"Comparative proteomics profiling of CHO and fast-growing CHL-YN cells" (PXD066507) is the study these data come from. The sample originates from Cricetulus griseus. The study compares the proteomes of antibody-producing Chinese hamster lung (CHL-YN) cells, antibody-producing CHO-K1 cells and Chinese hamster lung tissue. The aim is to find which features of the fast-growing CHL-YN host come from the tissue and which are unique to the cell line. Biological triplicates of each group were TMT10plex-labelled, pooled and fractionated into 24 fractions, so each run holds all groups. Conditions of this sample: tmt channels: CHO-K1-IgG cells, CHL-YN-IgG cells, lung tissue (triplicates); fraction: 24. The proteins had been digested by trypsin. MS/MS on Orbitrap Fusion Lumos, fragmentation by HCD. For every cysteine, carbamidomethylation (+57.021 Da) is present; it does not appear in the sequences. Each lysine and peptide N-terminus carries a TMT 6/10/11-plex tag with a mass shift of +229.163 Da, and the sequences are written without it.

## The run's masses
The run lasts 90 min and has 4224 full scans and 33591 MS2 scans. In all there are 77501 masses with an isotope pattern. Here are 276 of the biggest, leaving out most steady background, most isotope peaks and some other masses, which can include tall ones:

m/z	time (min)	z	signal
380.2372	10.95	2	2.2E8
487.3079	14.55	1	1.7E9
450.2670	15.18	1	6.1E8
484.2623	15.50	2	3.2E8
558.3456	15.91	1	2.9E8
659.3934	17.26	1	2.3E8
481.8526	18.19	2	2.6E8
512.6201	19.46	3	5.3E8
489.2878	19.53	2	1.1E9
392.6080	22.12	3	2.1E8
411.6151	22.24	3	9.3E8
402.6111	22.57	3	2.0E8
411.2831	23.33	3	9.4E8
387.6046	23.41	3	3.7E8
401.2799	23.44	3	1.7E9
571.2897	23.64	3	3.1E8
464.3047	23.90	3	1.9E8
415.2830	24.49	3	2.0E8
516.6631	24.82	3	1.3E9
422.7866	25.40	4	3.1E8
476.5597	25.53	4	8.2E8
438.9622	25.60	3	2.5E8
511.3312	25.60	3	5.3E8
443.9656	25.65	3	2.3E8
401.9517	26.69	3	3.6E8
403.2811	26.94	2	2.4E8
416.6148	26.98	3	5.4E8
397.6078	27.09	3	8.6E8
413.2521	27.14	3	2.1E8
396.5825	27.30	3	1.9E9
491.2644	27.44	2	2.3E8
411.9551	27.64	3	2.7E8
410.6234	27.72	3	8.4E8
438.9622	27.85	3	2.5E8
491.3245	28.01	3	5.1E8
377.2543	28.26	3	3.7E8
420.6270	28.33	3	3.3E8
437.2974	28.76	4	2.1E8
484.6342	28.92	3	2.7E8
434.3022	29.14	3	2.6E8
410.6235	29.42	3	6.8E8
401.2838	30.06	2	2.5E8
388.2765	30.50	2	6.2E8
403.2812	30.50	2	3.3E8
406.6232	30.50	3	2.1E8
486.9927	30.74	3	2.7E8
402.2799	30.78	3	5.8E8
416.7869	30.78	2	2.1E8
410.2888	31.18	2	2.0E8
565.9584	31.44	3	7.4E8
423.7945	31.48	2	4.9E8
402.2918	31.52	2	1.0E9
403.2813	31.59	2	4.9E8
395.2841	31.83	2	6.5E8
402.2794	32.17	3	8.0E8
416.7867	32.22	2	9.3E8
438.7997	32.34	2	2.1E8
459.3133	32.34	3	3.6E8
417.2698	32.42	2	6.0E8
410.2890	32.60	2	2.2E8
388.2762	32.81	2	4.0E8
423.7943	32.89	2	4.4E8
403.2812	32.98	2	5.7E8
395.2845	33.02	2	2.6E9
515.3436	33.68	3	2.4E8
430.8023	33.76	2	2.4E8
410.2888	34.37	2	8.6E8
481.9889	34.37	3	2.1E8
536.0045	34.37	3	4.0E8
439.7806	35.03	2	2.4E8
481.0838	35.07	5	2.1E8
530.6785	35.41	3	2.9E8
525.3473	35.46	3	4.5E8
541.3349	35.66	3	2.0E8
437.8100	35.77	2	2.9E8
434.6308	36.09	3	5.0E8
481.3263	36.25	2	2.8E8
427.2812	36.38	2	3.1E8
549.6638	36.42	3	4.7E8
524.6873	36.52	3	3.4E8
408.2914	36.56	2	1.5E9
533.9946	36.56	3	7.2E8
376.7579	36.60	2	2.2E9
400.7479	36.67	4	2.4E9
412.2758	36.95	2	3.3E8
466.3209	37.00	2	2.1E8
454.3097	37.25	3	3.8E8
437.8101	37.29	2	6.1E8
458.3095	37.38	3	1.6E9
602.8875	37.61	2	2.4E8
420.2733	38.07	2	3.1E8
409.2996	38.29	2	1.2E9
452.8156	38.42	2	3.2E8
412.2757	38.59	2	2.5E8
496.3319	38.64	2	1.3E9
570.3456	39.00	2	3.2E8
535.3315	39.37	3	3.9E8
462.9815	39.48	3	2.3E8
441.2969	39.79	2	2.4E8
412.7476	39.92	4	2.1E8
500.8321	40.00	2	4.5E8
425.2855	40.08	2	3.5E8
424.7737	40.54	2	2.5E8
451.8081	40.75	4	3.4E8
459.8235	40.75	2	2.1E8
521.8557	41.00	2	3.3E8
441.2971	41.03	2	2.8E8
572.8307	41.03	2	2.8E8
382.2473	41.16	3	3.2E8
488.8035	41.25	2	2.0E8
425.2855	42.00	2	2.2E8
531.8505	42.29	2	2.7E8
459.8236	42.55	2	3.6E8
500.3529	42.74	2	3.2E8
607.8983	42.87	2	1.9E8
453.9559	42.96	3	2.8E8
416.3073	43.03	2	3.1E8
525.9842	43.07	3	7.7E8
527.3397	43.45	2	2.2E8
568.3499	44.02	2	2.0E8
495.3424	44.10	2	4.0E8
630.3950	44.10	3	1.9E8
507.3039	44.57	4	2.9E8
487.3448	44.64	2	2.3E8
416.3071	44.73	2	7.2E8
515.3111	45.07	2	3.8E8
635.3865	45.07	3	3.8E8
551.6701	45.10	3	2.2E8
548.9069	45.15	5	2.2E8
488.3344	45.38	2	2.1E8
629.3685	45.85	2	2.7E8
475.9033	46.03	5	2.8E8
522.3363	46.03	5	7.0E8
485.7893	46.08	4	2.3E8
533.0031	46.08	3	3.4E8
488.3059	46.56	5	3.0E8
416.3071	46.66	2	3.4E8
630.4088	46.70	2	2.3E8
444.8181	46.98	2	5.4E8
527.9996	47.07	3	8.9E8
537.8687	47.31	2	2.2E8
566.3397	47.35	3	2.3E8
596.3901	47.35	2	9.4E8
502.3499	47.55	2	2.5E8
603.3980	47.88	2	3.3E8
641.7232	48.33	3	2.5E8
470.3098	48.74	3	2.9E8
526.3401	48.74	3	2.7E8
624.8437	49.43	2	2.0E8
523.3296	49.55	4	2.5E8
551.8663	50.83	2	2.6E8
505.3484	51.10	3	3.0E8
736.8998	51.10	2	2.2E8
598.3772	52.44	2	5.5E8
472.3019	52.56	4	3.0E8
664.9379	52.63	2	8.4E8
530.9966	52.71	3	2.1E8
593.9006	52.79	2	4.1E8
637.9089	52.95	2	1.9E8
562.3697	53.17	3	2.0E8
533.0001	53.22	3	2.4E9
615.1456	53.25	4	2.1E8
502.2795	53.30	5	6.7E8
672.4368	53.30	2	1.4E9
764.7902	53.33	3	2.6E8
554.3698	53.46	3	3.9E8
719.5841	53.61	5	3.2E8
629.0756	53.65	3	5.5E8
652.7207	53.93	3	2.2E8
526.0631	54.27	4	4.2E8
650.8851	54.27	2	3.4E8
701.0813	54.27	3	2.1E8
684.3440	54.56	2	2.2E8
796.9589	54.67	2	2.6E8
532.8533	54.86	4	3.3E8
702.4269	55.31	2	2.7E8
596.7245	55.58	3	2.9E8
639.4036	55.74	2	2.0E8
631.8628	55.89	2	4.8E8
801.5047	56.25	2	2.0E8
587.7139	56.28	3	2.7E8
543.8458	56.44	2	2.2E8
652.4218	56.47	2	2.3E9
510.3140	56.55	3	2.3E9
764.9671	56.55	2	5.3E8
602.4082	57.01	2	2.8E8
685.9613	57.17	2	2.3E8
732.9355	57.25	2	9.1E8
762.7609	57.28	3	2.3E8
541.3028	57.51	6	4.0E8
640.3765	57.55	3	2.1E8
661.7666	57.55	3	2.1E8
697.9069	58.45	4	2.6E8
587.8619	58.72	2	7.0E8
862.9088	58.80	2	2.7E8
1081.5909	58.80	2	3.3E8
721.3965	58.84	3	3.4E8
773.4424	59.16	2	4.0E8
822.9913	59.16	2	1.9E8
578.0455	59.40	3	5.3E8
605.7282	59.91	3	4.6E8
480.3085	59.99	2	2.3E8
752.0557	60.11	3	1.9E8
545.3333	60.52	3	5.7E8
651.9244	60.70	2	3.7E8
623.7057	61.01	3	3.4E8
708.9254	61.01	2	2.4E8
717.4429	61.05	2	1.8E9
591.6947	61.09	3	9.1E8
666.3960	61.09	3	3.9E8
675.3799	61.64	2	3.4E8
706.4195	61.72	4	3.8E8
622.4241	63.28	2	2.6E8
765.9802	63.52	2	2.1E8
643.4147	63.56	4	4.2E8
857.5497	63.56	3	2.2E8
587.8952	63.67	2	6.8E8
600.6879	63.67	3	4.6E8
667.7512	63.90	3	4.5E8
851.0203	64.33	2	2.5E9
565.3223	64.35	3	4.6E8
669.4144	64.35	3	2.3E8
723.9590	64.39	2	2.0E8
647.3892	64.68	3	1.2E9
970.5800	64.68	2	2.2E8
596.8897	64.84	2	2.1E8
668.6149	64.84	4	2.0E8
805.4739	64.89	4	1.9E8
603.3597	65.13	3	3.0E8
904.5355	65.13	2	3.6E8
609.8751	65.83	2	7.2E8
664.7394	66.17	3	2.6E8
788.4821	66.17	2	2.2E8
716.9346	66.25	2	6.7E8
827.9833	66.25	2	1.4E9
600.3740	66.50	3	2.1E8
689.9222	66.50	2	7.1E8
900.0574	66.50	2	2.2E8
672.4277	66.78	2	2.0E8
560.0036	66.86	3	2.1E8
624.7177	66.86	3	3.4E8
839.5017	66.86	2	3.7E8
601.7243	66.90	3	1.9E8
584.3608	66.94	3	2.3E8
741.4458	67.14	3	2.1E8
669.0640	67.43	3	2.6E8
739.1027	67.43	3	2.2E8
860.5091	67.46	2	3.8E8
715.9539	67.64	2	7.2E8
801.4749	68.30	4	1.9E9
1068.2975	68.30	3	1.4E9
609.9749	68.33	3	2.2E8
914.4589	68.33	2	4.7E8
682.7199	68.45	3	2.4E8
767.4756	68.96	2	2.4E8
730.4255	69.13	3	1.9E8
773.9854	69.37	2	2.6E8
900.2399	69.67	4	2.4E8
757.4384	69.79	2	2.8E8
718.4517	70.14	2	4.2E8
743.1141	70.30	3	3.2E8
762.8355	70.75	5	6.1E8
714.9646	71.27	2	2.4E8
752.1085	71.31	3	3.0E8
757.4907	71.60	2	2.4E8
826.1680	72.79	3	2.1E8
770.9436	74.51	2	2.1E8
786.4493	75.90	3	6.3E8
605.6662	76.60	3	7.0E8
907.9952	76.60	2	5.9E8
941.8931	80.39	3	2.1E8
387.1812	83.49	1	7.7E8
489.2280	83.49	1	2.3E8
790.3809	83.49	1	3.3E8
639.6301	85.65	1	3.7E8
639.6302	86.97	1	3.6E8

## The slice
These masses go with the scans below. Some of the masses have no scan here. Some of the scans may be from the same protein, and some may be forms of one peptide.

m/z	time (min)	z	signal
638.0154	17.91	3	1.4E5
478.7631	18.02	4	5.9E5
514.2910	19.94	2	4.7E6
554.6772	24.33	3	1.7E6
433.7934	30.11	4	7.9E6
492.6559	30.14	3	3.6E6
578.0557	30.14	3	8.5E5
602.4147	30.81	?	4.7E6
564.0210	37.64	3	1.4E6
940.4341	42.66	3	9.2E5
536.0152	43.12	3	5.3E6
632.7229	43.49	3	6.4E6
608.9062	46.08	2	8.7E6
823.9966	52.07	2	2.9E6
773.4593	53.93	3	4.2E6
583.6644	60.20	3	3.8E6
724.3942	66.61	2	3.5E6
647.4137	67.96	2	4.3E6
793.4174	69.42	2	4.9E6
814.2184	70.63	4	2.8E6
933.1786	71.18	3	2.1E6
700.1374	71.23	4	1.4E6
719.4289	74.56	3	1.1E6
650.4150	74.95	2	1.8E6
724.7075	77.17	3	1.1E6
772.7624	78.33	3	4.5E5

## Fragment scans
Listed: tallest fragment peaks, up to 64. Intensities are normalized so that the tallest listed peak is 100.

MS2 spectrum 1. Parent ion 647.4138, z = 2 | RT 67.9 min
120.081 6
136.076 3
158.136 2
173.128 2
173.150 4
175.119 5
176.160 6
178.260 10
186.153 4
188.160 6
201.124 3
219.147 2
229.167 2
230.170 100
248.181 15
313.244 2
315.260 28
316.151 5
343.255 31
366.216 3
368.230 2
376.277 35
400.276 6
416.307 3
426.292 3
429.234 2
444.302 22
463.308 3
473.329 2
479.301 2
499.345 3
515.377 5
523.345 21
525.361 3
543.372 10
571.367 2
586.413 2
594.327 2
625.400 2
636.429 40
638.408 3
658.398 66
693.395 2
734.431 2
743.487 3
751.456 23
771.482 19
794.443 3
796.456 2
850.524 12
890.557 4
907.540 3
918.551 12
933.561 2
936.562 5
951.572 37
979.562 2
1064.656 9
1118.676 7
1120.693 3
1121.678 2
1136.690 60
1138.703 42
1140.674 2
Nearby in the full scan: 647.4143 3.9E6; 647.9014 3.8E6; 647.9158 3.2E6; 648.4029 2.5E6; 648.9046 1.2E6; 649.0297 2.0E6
Assigned peaks:
ion	m/z
y1 +K	376.28
y2 +F	523.35
y3 +L	636.43
y4 +D	751.46
y5 +V	850.52
y6 +T	951.57
b1 +I	343.26
b2 +T	444.30
b3 +V	543.37
b4 +D	658.40
b5 +L	771.48
b6 +F	918.55
y4-NH3	734.43
y6-H2O	933.56
b2-H2O	426.29
b3-H2O	525.36
a1	315.26
a2	416.31
a3	515.38
a5	743.49
a6	890.56
prec-H2O(2+)	638.41
internal TV-CO	173.13
internal TV	201.12
internal TVD	316.15
internal TVDL	429.23
imm. F	120.08
whole tag	230.17
Proposed peptide: ITVDLFK
Confidence: almost certain, 99%
From: Heparin cofactor 2-like protein (H671_4g12591, A0A061I2N8)

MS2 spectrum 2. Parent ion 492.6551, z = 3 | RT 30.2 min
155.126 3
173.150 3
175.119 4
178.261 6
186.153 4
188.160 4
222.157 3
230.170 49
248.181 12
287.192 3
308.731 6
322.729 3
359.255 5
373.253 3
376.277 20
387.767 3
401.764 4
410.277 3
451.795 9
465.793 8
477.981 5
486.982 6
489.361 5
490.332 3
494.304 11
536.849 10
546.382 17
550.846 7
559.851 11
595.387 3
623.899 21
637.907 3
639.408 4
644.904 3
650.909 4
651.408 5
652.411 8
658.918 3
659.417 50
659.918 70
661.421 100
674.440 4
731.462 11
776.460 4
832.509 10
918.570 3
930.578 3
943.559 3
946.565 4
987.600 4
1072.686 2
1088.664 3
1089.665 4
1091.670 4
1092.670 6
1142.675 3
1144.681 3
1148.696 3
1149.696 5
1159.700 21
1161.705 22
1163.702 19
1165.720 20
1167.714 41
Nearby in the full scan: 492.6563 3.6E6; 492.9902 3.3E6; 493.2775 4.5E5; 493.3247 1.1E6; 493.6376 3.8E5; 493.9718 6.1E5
Assigned peaks:
ion	m/z
y1 +K	376.28
y2 +L	489.36
y3 +G	546.38
y4 +Q	674.44
y5 +G	731.46
y6 +T	832.51
y7(2+) +K	595.39
b1 +G	287.19
b2(2+) +K	322.73
b3(2+) +T	373.25
b4(2+) +G	401.76
b5 +Q	930.58
b5(2+)	465.79
b6 +G	987.60
b6(2+)	494.30
b7(2+) +L	550.85
prec-NH3(3+)	486.98
whole tag	230.17
Proposed peptide: GKTGQGLK
Confidence: almost certain, 99%
From: Growth hormone-inducible transmembrane protein (Ghitm, G3HLR4)

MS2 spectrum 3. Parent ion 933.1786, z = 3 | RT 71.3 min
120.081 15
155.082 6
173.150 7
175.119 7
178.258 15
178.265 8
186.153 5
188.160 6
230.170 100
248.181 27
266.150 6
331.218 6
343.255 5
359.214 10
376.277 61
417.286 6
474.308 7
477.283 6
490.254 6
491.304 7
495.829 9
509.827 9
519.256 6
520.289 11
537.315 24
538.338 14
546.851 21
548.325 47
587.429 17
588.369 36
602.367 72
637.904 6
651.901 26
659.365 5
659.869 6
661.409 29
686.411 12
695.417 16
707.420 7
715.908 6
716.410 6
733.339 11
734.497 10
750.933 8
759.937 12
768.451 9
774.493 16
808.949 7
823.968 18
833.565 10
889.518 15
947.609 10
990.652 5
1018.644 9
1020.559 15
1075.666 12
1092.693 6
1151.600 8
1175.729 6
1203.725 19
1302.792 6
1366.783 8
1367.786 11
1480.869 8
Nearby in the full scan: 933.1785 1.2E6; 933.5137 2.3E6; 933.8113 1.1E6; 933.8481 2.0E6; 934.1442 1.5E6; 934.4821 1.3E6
Assigned peaks:
ion	m/z
y1 +K	376.28
y2 +D	491.30
y3 +G	548.33
y4 +L	661.41
y5 +L	774.49
y6 +D	889.52
y7 +M	1020.56
y8 +M	1151.60
b1 +K	587.43
b2 +F	734.50
b3 +V	833.57
b3(2+)	417.29
b5 +GG	947.61
b5(2+)	474.31
b6 +A	1018.64
b6(2+)	509.83
b7 +G	1075.67
b7(2+)	538.34
b8 +Q	1203.73
b8(2+)	602.37
b9 +V	1302.79
b9(2+)	651.90
b10(2+) +S	695.42
b11(2+) +E	759.94
b12(2+) +Q	823.97
y3-NH3(2+)	266.15
b10-H2O(2+)	686.41
b11-H2O(2+)	750.93
a6	990.65
a8	1175.73
imm. F	120.08
whole tag	230.17
Proposed peptide: KFVGGAGQVSEQMMDLLGDK
Confidence: almost certain, 99%
From: Amine oxidase (LOC100760815, A0A9J7GLQ8)

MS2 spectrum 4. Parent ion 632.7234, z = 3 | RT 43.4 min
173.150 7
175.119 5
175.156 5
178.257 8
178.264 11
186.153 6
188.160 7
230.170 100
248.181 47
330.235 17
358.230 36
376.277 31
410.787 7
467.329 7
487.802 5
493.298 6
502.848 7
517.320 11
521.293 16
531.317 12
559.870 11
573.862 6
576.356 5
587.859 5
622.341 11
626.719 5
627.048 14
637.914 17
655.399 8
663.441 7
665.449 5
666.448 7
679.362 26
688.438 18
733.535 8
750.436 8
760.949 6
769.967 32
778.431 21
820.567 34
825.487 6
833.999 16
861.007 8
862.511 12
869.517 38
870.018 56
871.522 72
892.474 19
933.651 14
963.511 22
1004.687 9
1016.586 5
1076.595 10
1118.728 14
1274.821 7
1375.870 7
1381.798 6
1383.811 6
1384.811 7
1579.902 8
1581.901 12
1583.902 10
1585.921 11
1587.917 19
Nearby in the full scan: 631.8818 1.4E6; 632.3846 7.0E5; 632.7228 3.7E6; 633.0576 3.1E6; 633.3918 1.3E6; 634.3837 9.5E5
Assigned peaks:
ion	m/z
y1 +K	376.28
y2 +K	733.54
y3 +S	820.57
y3(2+)	410.79
y4 +I	933.65
y4(2+)	467.33
y5 +A	1004.69
y5(2+)	502.85
y6 +N	1118.73
y6(2+)	559.87
y8 +GV	1274.82
y8(2+)	637.91
y9 +T	1375.87
y9(2+)	688.44
y10(2+) +Y	769.97
b1 +Q	358.23
b2 +Y	521.29
b3 +T	622.34
b4 +G	679.36
b5 +V	778.43
b6 +N	892.47
b7 +A	963.51
b8 +I	1076.60
b10(2+) +SK	760.95
a1	330.24
a2	493.30
a5	750.44
prec-H2O(3+)	626.72
prec-NH3(3+)	627.05
whole tag	230.17
Proposed peptide: QYTGVNAISKK
Confidence: almost certain, 99%
From: Actin-related protein 3 (Actr3, G3GZE6)

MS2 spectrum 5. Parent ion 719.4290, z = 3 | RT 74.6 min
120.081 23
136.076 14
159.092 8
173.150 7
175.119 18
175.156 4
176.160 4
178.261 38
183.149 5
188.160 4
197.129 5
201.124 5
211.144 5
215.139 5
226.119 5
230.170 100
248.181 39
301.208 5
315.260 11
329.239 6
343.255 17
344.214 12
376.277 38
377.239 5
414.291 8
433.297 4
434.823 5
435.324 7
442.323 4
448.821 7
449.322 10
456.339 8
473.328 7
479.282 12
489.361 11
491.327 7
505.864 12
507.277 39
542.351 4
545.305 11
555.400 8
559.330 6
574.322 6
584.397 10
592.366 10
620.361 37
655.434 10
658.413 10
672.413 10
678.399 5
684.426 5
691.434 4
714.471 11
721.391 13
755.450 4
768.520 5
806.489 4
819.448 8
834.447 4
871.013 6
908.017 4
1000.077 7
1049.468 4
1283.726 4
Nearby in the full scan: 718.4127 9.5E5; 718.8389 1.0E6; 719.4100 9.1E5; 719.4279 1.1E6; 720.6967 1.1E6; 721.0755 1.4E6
Assigned peaks:
ion	m/z
y1 +R	175.12
y4 +ELQ	545.31
b1 +I	343.26
b2 +L	456.34
b3 +Q	584.40
b4 +A	655.43
b5 +L	768.52
b10(2+)	806.49
b11(2+) +E	871.01
a1	315.26
whole tag	230.17
Proposed peptide: ILQALLEKEDELQR
Confidence: highly likely, 90%
From: Trichoplein keratin filament-binding protein (Tchp, A0A8C2LBP1)

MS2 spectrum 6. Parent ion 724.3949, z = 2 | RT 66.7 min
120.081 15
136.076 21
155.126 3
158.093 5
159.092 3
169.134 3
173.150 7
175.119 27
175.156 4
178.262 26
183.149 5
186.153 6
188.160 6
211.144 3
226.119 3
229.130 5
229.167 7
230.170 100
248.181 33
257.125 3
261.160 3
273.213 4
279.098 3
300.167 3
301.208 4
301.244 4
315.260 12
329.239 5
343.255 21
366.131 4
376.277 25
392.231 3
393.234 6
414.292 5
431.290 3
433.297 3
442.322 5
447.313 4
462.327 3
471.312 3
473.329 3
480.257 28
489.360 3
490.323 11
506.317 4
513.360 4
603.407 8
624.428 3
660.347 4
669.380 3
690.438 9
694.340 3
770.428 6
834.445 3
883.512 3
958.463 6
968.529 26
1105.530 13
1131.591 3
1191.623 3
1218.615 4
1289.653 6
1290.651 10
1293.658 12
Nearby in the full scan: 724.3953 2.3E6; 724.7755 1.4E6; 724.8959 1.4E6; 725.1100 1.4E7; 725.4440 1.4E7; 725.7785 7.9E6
Assigned peaks:
ion	m/z
y1 +R	175.12
y4 +YAA	480.26
y8	958.46
y9 +F	1105.53
b1 +L	343.26
b2 +F	490.32
b3 +L	603.41
b4 +S	690.44
b6 +YD	968.53
b7 +Y	1131.59
y1-NH3	158.09
y2-NH3	229.13
y3-NH3	300.17
a1	315.26
a2	462.33
internal SYD	366.13
imm. F	120.08
imm. Y	136.08
whole tag	230.17
Proposed peptide: LFLSYDYAAR
Confidence: almost certain, 99%
From: Prenylcysteine oxidase 1 (Pcyox1, G3HXK8)

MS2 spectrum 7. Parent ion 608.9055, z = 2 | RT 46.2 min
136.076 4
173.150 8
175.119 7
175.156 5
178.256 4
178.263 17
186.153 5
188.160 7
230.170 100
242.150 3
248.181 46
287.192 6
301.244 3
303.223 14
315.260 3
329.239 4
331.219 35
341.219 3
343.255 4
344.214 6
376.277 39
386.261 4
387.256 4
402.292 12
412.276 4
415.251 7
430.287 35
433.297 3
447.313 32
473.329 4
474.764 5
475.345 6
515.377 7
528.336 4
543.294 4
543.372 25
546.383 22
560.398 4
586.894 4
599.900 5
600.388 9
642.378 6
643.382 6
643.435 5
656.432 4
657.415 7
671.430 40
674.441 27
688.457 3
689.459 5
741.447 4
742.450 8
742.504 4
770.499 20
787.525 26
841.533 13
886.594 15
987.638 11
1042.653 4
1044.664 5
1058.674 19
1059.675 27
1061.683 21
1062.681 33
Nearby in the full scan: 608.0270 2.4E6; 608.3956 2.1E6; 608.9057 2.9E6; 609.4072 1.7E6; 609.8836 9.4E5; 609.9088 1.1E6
Assigned peaks:
ion	m/z
y1 +K	376.28
y2 +A	447.31
y3 +V	546.38
y4 +Q	674.44
y5 +I	787.53
y6 +V	886.59
b1 +T	331.22
b2 +V	430.29
b3 +I	543.37
b4 +Q	671.43
b5 +V	770.50
b6 +A	841.53
y4-H2O	656.43
y4-NH3	657.42
b2-H2O	412.28
a1	303.22
a2	402.29
a3	515.38
a4	643.44
a5	742.50
prec-H2O(2+)	599.90
prec-NH3(2+)	600.39
internal IQ	242.15
internal VIQ	341.22
whole tag	230.17
Proposed peptide: TVIQVAK
Confidence: almost certain, 99%
From: Chitinase domain-containing protein 1 (H671_3g9873, A0A061IEN5)

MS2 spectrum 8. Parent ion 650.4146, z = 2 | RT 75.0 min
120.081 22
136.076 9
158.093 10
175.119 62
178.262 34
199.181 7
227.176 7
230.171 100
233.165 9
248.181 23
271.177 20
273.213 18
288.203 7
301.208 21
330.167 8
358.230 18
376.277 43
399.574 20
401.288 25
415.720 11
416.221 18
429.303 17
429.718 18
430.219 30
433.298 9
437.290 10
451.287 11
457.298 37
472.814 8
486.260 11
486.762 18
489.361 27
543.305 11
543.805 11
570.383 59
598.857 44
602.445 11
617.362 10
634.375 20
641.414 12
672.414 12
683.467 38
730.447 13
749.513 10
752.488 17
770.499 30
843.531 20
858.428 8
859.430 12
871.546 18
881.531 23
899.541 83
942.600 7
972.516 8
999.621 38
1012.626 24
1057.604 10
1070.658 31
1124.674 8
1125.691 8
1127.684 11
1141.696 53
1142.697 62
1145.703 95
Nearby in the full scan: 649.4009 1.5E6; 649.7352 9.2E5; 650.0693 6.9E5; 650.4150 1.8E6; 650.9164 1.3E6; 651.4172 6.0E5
Assigned peaks:
ion	m/z
y1 +R	175.12
y2 +L	288.20
y3 +I	401.29
y5 +SE	617.36
y6 +L	730.45
y7 +L	843.53
y8 +V	942.60
y9 +G	999.62
b1 +A	301.21
b2 +G	358.23
b3 +V	457.30
b4 +L	570.38
b5 +L	683.47
b6 +S	770.50
b7 +E	899.54
b8 +I	1012.63
y1-NH3	158.09
y2-NH3	271.18
b6-H2O	752.49
b7-H2O	881.53
a1	273.21
a3	429.30
a7	871.55
prec-H2O(2+)	641.41
internal LL-CO	199.18
internal LL	227.18
internal LSE	330.17
whole tag	230.17
Proposed peptide: AGVLLSEILR
Confidence: almost certain, 99%
From: Eukaryotic translation initiation factor 4 gamma 3 isoform X1 (Eif4g3, A0A9J7GP77)

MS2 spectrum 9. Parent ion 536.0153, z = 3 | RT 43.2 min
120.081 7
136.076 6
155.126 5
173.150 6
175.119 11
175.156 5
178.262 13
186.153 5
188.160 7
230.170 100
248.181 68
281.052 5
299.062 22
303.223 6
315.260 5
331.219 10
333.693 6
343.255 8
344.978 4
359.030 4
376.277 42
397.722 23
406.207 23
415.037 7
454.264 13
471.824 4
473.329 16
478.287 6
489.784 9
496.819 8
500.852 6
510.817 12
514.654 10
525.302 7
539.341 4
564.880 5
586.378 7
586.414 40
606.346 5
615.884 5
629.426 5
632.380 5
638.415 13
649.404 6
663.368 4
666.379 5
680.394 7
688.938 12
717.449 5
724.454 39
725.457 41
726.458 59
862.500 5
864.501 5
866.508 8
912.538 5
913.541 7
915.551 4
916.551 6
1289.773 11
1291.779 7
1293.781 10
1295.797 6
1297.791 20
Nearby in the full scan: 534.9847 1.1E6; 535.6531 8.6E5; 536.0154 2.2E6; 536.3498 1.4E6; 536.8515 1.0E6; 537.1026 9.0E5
Assigned peaks:
ion	m/z
y1 +K	376.28
y3 +PI	586.41
y5(2+) +GK	500.85
y6(2+) +Q	564.88
y7(2+) +F	638.42
b1 +T	331.22
b2 +F	478.29
b3 +Q	606.35
b4 +G	663.37
b5(2+) +K	510.82
b7(2+) +PI	615.88
a1	303.22
imm. F	120.08
whole tag	230.17
Proposed peptide: TFQGKPIK
Confidence: almost certain, 99%
From: La-related protein 4B isoform X1 (Larp4b, A0A9J7FI18)

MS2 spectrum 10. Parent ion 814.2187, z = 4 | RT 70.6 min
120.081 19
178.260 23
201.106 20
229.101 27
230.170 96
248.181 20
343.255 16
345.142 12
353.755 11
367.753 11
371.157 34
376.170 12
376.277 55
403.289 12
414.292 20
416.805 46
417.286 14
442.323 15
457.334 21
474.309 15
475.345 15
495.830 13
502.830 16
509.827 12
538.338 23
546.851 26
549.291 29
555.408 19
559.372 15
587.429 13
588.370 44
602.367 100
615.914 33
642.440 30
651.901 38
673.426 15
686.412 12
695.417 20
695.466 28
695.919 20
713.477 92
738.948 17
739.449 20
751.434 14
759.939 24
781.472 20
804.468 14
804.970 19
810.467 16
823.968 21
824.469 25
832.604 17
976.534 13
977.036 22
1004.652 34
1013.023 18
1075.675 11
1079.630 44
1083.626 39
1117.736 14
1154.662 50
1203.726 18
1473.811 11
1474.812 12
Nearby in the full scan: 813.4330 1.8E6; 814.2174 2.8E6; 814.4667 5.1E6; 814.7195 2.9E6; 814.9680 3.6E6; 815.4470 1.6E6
Relative to scan 3, the neutral mass is about 456.33 Da heavier. Shared peaks include that scan's b7(2+), b8, b8(2+), b9(2+), b10(2+), b11(2+), b12(2+) and y1. Moved by the same mass: scan 3's y3 to 1004.65 (y5 here), y4 to 1117.74 (y6 here).
Assigned peaks:
ion	m/z
y1 +K	376.28
y2 +V	475.35
y3 +K	832.60
y3(2+)	416.81
y5 +GD	1004.65
y5(2+)	502.83
y6 +L	1117.74
y6(2+)	559.37
y7(2+) +L	615.91
y8(2+) +D	673.43
y9(2+) +M	738.95
y10(2+) +M	804.47
y13(2+) +SEQ	976.53
b1 +K	587.43
b2(2+) +F	367.75
b3(2+) +V	417.29
b5(2+) +GG	474.31
b6(2+) +A	509.83
b7 +G	1075.68
b7(2+)	538.34
b8 +Q	1203.73
b8(2+)	602.37
b9(2+) +V	651.90
b10(2+) +S	695.42
b11(2+) +E	759.94
b12(2+) +Q	823.97
y2-H2O	457.33
b10-H2O(2+)	686.41
internal SEQ	345.14
imm. F	120.08
whole tag	230.17
b10(2+)+i	695.92
y9(2+)+i	739.45
y10(2+)+i	804.97
b12(2+)+i	824.47
y13(2+)+i	977.04
Proposed peptide: KFVGGAGQVSEQMMDLLGDKVK
Confidence: almost certain, 99%
From: Amine oxidase (LOC100760815, A0A9J7GLQ8)

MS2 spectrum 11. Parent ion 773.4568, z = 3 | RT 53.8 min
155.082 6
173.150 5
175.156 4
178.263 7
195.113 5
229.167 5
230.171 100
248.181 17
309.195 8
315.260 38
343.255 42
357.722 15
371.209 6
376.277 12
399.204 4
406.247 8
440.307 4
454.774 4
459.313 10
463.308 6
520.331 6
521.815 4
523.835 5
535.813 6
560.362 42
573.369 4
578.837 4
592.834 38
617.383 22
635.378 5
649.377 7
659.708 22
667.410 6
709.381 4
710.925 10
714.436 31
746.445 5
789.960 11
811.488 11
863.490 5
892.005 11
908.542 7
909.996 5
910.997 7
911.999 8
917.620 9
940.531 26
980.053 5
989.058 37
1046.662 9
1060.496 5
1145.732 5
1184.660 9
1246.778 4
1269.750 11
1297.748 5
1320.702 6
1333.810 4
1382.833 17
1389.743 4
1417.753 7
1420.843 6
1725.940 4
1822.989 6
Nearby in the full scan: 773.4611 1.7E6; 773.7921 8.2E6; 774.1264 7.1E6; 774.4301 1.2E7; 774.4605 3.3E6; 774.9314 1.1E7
Assigned peaks:
ion	m/z
y1 +K	376.28
y2 +S	463.31
y3 +G	520.33
y4 +P	617.38
y4(2+)	309.20
y5 +P	714.44
y5(2+)	357.72
y6 +P	811.49
y6(2+)	406.25
y7 +P	908.54
y7(2+)	454.77
b9(2+)	535.81
b10 +N	1184.66
b10(2+)	592.83
b11 +L	1297.75
b11(2+)	649.38
a11	1269.75
whole tag	230.17
Proposed peptide: TRPASTGGLNLLPPPPGSK
Confidence: almost certain, 99%
From: Adaptin ear-binding coat-associated protein 2 (Necap2, A0A8C2MHK8)
Another precursor seems to contribute: LPPGFSASSTVEKPSK [z=3] - b2 440.31, y3 560.36, y4 917.62, y5 1046.66, y6 1145.73, y7 1246.78, y8 1333.81, y9 1420.84

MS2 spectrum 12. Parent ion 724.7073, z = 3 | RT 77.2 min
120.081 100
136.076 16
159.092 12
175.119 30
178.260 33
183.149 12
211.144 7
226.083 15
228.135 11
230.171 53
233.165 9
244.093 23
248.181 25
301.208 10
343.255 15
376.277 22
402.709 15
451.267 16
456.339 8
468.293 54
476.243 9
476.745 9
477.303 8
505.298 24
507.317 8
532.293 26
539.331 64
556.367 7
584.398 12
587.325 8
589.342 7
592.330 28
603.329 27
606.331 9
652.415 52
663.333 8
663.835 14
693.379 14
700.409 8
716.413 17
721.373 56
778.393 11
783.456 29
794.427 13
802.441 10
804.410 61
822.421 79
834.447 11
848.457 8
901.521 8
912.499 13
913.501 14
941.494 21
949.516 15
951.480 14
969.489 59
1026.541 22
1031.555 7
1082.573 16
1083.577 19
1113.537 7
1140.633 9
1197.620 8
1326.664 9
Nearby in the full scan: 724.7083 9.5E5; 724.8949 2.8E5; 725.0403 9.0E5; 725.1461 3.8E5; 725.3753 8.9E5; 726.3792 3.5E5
Assigned peaks:
ion	m/z
y1 +R	175.12
y4 +PIM[Oxidation]	532.29
y5 +A	603.33
y6 +I	716.41
b1 +A	301.21
b3 +GF	505.30
b4 +S	592.33
b5 +E	721.37
b6 +T	822.42
b7 +F	969.49
b8 +L	1082.57
y4-CH4SO	468.29
y5-CH4SO	539.33
y6-CH4SO	652.42
y7-CH4SO	783.46
y8-CH4SO	912.50
y9-CH4SO	1026.54
b6-H2O	804.41
b7-H2O	951.48
a3	477.30
a5	693.38
a6	794.43
a7	941.49
internal PI-CO	183.15
internal PI	211.14
internal NE-H2O	226.08
internal LN	228.14
internal NE	244.09
imm. F	120.08
whole tag	230.17
y8-CH4SO+i	913.50
b8+i	1083.58
Proposed peptide: AGFSETFLNEMIAPIM[Oxidation]R
Confidence: almost certain, 99%
From: Prenylcysteine oxidase 1 (Pcyox1, G3HXK8)

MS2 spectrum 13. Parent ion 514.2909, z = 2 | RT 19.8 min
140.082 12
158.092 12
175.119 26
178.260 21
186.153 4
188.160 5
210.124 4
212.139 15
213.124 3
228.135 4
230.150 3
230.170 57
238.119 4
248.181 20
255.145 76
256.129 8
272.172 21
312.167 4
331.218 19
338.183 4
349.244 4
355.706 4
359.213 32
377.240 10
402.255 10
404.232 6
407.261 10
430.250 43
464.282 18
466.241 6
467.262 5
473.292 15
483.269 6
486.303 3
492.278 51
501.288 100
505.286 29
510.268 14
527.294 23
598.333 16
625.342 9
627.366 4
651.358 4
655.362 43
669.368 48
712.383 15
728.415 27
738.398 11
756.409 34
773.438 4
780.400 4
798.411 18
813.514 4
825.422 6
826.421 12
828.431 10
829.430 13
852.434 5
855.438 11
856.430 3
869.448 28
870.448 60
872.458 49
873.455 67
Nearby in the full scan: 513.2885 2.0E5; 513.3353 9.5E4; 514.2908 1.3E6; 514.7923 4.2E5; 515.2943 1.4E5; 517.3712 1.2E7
Assigned peaks:
ion	m/z
y1 +R	175.12
y2 +P	272.17
y5 +PGT	527.29
y7 +AA	669.37
b1 +E	359.21
b2 +A	430.25
b3 +A	501.29
b5 +PG	655.36
b6 +T	756.41
y1-NH3	158.09
y2-NH3	255.15
y5-NH3	510.27
y7-H2O	651.36
b6-H2O	738.40
a1	331.22
a2	402.26
a3	473.29
a5	627.37
a6	728.42
prec-H2O(2+)	505.29
internal PGT-H2O	238.12
internal PGT	256.13
whole tag	230.17
Proposed peptide: EAAPGTPR
Confidence: almost certain, 99%
From: Adaptin ear-binding coat-associated protein 2 (Necap2, A0A8C2MHK8)

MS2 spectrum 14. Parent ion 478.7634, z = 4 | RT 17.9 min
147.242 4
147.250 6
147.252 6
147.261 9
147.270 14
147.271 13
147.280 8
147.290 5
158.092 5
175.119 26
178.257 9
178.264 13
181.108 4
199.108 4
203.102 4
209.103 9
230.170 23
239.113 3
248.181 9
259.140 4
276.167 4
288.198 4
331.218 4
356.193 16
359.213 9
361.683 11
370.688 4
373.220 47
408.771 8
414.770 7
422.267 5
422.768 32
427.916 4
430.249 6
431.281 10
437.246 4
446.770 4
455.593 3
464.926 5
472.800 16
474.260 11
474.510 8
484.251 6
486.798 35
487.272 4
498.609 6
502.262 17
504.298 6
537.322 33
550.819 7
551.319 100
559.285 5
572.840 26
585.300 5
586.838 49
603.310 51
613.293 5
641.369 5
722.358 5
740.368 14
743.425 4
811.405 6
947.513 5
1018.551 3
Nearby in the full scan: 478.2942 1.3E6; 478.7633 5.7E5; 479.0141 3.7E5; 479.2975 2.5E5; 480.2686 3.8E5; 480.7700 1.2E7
Assigned peaks:
ion	m/z
y1 +R	175.12
y2 +T	276.17
y3 +P	373.22
y4 +E	502.26
y5 +T	603.31
y6 +H	740.37
y6(2+)	370.69
y7 +A	811.41
b1 +E	359.21
b2 +A	430.25
b3 +G	487.27
b4(2+) +K	422.77
b5(2+) +Q	486.80
b6(2+) +E	551.32
b7(2+) +A	586.84
b8(3+) +H	437.25
y1-NH3	158.09
y2-NH3	259.14
y3-NH3	356.19
y4-H2O	484.25
y5-H2O	585.30
y6-H2O	722.36
y6-H2O(2+)	361.68
a1	331.22
prec-H2O(4+)	474.26
prec-NH3(4+)	474.51
internal AH-CO	181.11
internal PT	199.11
internal AH	209.10
internal HT	239.11
whole tag	230.17
Proposed peptide: EAGKQEAHTEPTR
Confidence: almost certain, 99%
From: Origin recognition complex subunit 1 (ORC1, Q9JI69)

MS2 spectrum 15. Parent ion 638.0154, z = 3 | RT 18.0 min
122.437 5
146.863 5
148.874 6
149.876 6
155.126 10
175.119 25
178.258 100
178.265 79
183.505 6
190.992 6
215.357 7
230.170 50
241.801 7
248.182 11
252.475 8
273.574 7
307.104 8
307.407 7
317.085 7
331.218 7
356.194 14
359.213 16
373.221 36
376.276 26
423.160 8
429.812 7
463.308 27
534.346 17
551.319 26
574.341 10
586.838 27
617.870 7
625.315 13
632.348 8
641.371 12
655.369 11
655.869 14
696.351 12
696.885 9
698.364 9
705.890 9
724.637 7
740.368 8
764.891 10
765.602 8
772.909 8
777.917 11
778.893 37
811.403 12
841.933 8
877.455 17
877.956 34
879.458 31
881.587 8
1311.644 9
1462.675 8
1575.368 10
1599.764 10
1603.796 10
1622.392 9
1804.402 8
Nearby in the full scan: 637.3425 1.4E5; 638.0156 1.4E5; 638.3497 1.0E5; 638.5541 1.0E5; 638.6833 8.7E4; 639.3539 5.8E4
Same neutral mass as scan 14, in a different charge state and at about the same time. Shared peaks include scan 14's b1, b6(2+), b7(2+), y1, y3, y6 and y7.
Assigned peaks:
ion	m/z
y1 +R	175.12
y3 +PT	373.22
y6 +HTE	740.37
y7 +A	811.40
b1 +E	359.21
b6(2+)	551.32
b7(2+) +A	586.84
b8(2+) +H	655.37
b9(2+) +T	705.89
y3-NH3	356.19
b9-H2O(2+)	696.89
a1	331.22
whole tag	230.17
b8(2+)+i	655.87
Proposed peptide: EAGKQEAHTEPTR
Confidence: almost certain, 99%
From: Origin recognition complex subunit 1 (ORC1, Q9JI69)

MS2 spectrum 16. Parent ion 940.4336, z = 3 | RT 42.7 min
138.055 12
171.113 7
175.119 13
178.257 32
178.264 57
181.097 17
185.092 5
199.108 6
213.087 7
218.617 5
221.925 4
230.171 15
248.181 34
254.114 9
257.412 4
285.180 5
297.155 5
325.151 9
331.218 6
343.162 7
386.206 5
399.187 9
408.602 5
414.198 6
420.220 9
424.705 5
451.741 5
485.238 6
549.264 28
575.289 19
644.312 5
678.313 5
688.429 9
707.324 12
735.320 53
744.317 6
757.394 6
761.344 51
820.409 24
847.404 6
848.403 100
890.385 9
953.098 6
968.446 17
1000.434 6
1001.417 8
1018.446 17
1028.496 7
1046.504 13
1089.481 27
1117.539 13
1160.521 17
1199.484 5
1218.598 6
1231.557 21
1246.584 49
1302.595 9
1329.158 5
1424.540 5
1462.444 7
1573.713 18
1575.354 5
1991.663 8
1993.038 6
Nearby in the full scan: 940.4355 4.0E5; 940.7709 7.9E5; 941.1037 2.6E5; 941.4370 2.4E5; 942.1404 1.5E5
Assigned peaks:
ion	m/z
y1 +R	175.12
y4 +SSA	420.22
y5 +E	549.26
y7 +PD	761.34
y8 +E	890.39
y9 +Q	1018.45
y10 +A	1089.48
y11 +A	1160.52
y12 +A	1231.56
y13 +A	1302.60
y16 +PSS	1573.71
b1 +T	331.22
b3 +ED	575.29
b4 +C	735.32
b5 +L	848.40
b7 +PT	1046.50
b8 +A	1117.54
b9 +E	1246.58
y7-NH3	744.32
y9-H2O	1000.43
y9-NH3	1001.42
b7-H2O	1028.50
a4	707.32
a5	820.41
internal PT-CO	171.11
internal PT-H2O	181.10
internal PS	185.09
internal PT	199.11
internal PD	213.09
internal PSSA	343.16
internal PTAE	399.19
internal PSSAA	414.20
internal PSSAAA	485.24
whole tag	230.17
Proposed peptide: TEDCLPTAEPSSAAAAQEPDESSAR
Confidence: almost certain, 99%
From: RIKEN cDNA A430005L14 gene (CUNH1orf174, A0A8C2LMB0)

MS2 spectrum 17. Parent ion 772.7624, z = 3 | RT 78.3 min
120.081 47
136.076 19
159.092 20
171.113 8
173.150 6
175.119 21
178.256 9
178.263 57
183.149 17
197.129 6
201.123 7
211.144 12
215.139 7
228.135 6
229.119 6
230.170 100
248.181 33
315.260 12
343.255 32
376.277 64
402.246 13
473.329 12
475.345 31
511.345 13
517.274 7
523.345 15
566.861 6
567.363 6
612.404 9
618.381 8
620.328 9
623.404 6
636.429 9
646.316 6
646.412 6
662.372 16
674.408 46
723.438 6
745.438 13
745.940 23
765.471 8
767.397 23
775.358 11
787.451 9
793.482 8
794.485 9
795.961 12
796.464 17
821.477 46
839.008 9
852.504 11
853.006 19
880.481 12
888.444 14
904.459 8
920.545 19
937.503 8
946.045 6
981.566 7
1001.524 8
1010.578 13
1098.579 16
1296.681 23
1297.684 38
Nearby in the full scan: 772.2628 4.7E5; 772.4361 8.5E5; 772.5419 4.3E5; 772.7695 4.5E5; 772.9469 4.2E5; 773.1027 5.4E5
Assigned peaks:
ion	m/z
y1 +R	175.12
y3 +VQ	402.25
y4 +D	517.27
y5 +E	646.32
y6 +E	775.36
y7 +L	888.44
y8 +L	1001.52
y9 +P	1098.58
y11 +PT	1296.68
b1 +L	343.26
b3 +PA	511.35
b4 +Y	674.41
b5 +F	821.48
b6 +V	920.55
a1	315.26
a4	646.41
a5	793.48
imm. F	120.08
imm. Y	136.08
whole tag	230.17
a5+i	794.49
y11+i	1297.68
Proposed peptide: LPAYFVVPTPLLEEDVQR selected as M+1
Confidence: highly likely, 90%
From: Myotubularin-related protein 12 (Mtmr12, A0A9J7FHX3)

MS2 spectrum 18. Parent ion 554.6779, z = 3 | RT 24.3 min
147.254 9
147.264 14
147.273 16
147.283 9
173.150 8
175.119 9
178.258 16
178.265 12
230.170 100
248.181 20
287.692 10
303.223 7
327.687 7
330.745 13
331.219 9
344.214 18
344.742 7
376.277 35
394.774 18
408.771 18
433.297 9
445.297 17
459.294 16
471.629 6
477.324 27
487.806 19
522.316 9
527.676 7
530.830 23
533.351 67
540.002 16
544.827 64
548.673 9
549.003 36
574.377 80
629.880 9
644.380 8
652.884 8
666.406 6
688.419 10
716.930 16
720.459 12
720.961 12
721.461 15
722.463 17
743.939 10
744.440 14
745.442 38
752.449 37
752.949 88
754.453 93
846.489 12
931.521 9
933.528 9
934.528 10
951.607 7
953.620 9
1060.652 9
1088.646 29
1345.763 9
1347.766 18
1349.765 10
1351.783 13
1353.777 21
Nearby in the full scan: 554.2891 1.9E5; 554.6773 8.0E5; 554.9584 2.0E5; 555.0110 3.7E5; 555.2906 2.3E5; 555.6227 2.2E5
Assigned peaks:
ion	m/z
y1 +K	376.28
y2 +T	477.32
y3 +P	574.38
y3(2+)	287.69
y4 +N	688.42
y5 +G	745.44
y6 +T	846.49
y8(2+) +KQ	666.41
b1 +T	331.22
b2(2+) +K	344.74
b3(2+) +Q	408.77
b4(2+) +T	459.29
b5(2+) +G	487.81
b6 +N	1088.65
b6(2+)	544.83
a1	303.22
a6	1060.65
prec-H2O(3+)	548.67
prec-NH3(3+)	549.00
whole tag	230.17
Proposed peptide: TKQTGNPTK
Confidence: almost certain, 99%
From: Prenylcysteine oxidase 1 (Pcyox1, G3HXK8)

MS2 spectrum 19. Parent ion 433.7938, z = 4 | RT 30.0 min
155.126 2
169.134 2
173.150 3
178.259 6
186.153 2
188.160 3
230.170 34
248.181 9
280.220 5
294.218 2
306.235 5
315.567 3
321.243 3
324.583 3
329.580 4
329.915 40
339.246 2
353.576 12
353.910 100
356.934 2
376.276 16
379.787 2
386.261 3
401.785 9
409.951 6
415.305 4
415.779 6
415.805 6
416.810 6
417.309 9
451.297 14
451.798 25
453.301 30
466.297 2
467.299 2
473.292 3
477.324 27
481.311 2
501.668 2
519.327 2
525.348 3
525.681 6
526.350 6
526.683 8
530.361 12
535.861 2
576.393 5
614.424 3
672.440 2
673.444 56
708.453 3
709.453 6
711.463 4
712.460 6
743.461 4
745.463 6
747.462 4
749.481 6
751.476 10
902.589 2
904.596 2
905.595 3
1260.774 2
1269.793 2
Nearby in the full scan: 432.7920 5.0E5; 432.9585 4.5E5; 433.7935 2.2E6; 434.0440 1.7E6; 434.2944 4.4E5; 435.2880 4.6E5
Assigned peaks:
ion	m/z
y1 +K	376.28
y2 +T	477.32
y3 +V	576.39
y4 +P	673.44
b1(2+) +K	294.22
b2(3+) +K	315.57
b3(2+) +D	530.36
b3(3+)	353.91
b4(3+) +P	386.26
whole tag	230.17
Proposed peptide: KKDPVTK
Confidence: almost certain, 99%
From: Oxysterol-binding protein (A0A8C2QMY1)

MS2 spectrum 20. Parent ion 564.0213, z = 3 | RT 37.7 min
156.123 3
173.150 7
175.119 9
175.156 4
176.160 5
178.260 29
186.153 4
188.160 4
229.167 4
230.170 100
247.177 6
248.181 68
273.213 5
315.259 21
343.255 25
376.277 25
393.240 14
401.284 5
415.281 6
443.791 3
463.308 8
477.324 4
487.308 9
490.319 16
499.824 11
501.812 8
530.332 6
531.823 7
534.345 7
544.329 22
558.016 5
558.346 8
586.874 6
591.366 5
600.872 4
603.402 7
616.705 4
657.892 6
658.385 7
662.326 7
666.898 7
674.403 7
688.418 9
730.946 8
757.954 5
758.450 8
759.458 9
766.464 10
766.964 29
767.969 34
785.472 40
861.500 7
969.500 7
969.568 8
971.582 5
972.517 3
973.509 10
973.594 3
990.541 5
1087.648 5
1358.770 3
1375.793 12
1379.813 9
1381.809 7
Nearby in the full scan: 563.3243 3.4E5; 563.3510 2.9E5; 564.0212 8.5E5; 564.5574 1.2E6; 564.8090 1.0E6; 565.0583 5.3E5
Assigned peaks:
ion	m/z
y1 +K	376.28
y2 +N	490.32
y3 +I	603.40
y6 +GSN	861.50
y7 +E	990.54
y8(2+) +K	674.40
b1 +L	343.26
b3(2+) +KE	415.28
b4(2+) +G	443.79
b5(2+) +S	487.31
b6 +N	1087.65
b6(2+)	544.33
b7(2+) +I	600.87
b8(2+) +N	657.89
y7-NH3	973.51
a1	315.26
prec-H2O(3+)	558.02
prec-NH3(3+)	558.35
whole tag	230.17
Proposed peptide: LKEGSNINK
Confidence: almost certain, 99%
From: Kinesin-like protein KIF13B isoform X4 (Kif13b, A0A9J7EY05)

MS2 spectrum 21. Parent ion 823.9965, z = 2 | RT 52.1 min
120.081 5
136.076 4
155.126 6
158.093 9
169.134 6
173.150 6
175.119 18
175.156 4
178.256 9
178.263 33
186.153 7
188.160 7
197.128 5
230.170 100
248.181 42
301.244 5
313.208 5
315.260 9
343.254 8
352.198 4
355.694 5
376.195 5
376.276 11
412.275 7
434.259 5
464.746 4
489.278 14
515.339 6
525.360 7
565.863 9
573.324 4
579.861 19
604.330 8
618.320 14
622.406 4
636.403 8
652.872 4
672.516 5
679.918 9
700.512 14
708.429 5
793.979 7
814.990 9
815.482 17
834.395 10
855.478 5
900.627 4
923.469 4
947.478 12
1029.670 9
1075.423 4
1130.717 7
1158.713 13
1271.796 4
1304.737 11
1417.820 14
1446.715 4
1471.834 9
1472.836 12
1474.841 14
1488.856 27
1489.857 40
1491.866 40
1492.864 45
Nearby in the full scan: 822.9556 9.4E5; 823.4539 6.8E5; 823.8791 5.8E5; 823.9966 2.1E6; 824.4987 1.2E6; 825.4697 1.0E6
Assigned peaks:
ion	m/z
y1 +R	175.12
y4 +SGG	376.20
y5 +L	489.28
y6 +E	618.32
y8 +SE	834.40
y9 +L	947.48
y10 +K	1304.74
y10(2+)	652.87
b1 +L	343.25
b2 +K	700.51
b4 +LS	900.63
b5 +E	1029.67
b5(2+)	515.34
b6 +E	1158.71
b6(2+)	579.86
b7 +L	1271.80
b7(2+)	636.40
b8(2+) +S	679.92
b9(2+) +G	708.43
y1-NH3	158.09
a1	315.26
a2	672.52
a6	1130.72
prec-H2O(2+)	814.99
prec-NH3(2+)	815.48
whole tag	230.17
Proposed peptide: LKLSEELSGGR
Confidence: almost certain, 99%
From: Actin-related protein 3 (Actr3, G3GZE6)

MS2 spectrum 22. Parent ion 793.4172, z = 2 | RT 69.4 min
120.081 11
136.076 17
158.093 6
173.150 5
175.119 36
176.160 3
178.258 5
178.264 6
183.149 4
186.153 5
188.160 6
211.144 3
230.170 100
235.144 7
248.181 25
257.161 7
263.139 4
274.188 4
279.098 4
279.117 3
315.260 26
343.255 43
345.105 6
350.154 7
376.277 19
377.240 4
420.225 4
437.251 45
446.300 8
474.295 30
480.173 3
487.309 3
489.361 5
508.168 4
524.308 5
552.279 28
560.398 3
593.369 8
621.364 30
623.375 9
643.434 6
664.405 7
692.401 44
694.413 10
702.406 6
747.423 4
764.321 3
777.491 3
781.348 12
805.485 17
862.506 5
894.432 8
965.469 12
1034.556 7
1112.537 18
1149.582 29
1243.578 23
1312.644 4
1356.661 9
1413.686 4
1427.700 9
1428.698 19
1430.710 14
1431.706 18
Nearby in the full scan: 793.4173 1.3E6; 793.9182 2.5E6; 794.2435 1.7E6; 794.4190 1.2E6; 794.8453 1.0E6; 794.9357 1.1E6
Assigned peaks:
ion	m/z
y1 +R	175.12
y2 +V	274.19
y3 +Y	437.25
y4 +D	552.28
y7 +GGD	781.35
y8 +I	894.43
y9 +A	965.47
y10 +F	1112.54
y11 +M	1243.58
b1 +L	343.26
b2 +M	474.30
b3 +F	621.36
b4 +A	692.40
b5 +I	805.49
b6 +G	862.51
b8 +GD	1034.56
b9 +D	1149.58
b10 +Y	1312.64
y1-NH3	158.09
y2-NH3	257.16
y3-NH3	420.23
y7-NH3	764.32
a1	315.26
a2	446.30
a3	593.37
a4	664.41
a5	777.49
internal YV-CO	235.14
internal YV	263.14
internal DY	279.10
internal MF	279.12
internal GGDD	345.11
internal MFA	350.15
imm. F	120.08
imm. Y	136.08
whole tag	230.17
Proposed peptide: LMFAIGGDDYVR
Confidence: almost certain, 99%
From: Prenylcysteine oxidase 1 (Pcyox1, G3HXK8)

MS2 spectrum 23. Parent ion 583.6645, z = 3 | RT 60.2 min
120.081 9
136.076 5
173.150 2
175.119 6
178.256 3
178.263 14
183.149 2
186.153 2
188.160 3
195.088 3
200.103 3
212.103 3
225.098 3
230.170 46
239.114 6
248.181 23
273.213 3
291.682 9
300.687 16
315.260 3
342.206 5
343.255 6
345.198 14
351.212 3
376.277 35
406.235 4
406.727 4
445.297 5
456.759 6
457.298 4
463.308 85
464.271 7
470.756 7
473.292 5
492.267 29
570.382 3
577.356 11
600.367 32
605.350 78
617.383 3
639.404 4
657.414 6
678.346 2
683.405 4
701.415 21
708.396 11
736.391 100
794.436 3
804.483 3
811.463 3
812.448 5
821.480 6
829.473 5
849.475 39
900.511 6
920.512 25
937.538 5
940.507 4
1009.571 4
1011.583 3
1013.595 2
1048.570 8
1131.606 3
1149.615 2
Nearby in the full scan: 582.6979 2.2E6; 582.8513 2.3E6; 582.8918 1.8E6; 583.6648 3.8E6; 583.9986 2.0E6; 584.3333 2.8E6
Assigned peaks:
ion	m/z
y1 +K	376.28
y2 +S	463.31
y3 +H	600.37
y3(2+)	300.69
y4 +T	701.42
y4(2+)	351.21
y5 +Q	829.47
y6 +A	900.51
y7 +L	1013.60
b1 +D	345.20
b2 +F	492.27
b3 +L	605.35
b4 +M	736.39
b5 +L	849.48
b6 +A	920.51
b7 +Q	1048.57
b8 +T	1149.62
y2-H2O	445.30
y3-H2O(2+)	291.68
y4-H2O	683.41
y4-H2O(2+)	342.21
y5-H2O	811.46
y5-NH3	812.45
y5-H2O(2+)	406.24
y5-NH3(2+)	406.73
b8-H2O	1131.61
b10-H2O(2+)	678.35
a2	464.27
a3	577.36
a4	708.40
a5	821.48
internal AQ	200.10
internal HS	225.10
internal TH	239.11
imm. F	120.08
whole tag	230.17
Proposed peptide: DFLMLAQTHSK
Confidence: almost certain, 99%
From: Oxysterol-binding protein (A0A8C2QMY1)

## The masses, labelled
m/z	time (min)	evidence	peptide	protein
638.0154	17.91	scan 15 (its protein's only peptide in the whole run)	EAGKQEAHTEPTR	ORC1 (rests on one peptide)
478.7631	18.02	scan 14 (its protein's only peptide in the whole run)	EAGKQEAHTEPTR	ORC1 (rests on one peptide)
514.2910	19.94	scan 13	EAAPGTPR	Necap2
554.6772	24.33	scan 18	TKQTGNPTK	Pcyox1
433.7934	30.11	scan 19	KKDPVTK	Oxysterol-binding protein (A0A8C2QMY1)
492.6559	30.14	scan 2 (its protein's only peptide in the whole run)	GKTGQGLK	Ghitm (rests on one peptide)
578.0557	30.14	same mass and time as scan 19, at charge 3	KKDPVTK	Oxysterol-binding protein (A0A8C2QMY1)
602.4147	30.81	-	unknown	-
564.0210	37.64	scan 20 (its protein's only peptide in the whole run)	LKEGSNINK	Kif13b (rests on one peptide)
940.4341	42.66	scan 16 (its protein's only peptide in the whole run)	TEDCLPTAEPSSAAAAQEPDESSAR	CUNH1orf174 (rests on one peptide)
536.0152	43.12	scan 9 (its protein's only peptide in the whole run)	TFQGKPIK	Larp4b (rests on one peptide)
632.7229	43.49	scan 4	QYTGVNAISKK	Actr3
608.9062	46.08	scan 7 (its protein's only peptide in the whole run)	TVIQVAK	Chitinase domain-containing protein 1 (A0A061IEN5) (rests on one peptide)
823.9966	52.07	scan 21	LKLSEELSGGR	Actr3
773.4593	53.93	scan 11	TRPASTGGLNLLPPPPGSK	Necap2
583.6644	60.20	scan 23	DFLMLAQTHSK	Oxysterol-binding protein (A0A8C2QMY1)
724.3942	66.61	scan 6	LFLSYDYAAR	Pcyox1
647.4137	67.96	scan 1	ITVDLFK	Heparin cofactor 2-like protein (A0A061I2N8)
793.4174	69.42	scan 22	LMFAIGGDDYVR	Pcyox1
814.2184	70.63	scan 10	KFVGGAGQVSEQMMDLLGDKVK	Amine oxidase (A0A9J7GLQ8)
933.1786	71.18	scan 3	KFVGGAGQVSEQMMDLLGDK	Amine oxidase (A0A9J7GLQ8)
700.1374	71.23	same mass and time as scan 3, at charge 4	KFVGGAGQVSEQMMDLLGDK	Amine oxidase (A0A9J7GLQ8)
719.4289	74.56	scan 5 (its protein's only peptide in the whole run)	ILQALLEKEDELQR	Tchp (rests on one peptide)
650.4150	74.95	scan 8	AGVLLSEILR	Eif4g3
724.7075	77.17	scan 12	AGFSETFLNEMIAPIM[Oxidation]R	Pcyox1
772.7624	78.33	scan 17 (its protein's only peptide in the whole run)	LPAYFVVPTPLLEEDVQR selected as M+1	Mtmr12 (rests on one peptide)

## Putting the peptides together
- Scans 3 and 10: 2 peptides of Amine oxidase (LOC100760815, A0A9J7GLQ8). These scans cover residues 594-615 of its 903 residues.
- Scans 4 and 21: 2 peptides of Actin-related protein 3 (Actr3, G3GZE6). These scans cover residues 255-265 and 347-357 of its 418 residues.
- Scans 6, 12, 18 and 22: 4 peptides of Prenylcysteine oxidase 1 (Pcyox1, G3HXK8). These scans cover residues 182-193, 206-222, 283-291 and 421-430 of its 505 residues.
- Scans 11 and 13: 2 peptides of Adaptin ear-binding coat-associated protein 2 (Necap2, A0A8C2MHK8). These scans cover residues 169-195 of its 267 residues.
- Scans 19 and 23: 2 peptides of Oxysterol-binding protein (A0A8C2QMY1). These scans cover residues 276-286 and 773-779 of its 805 residues.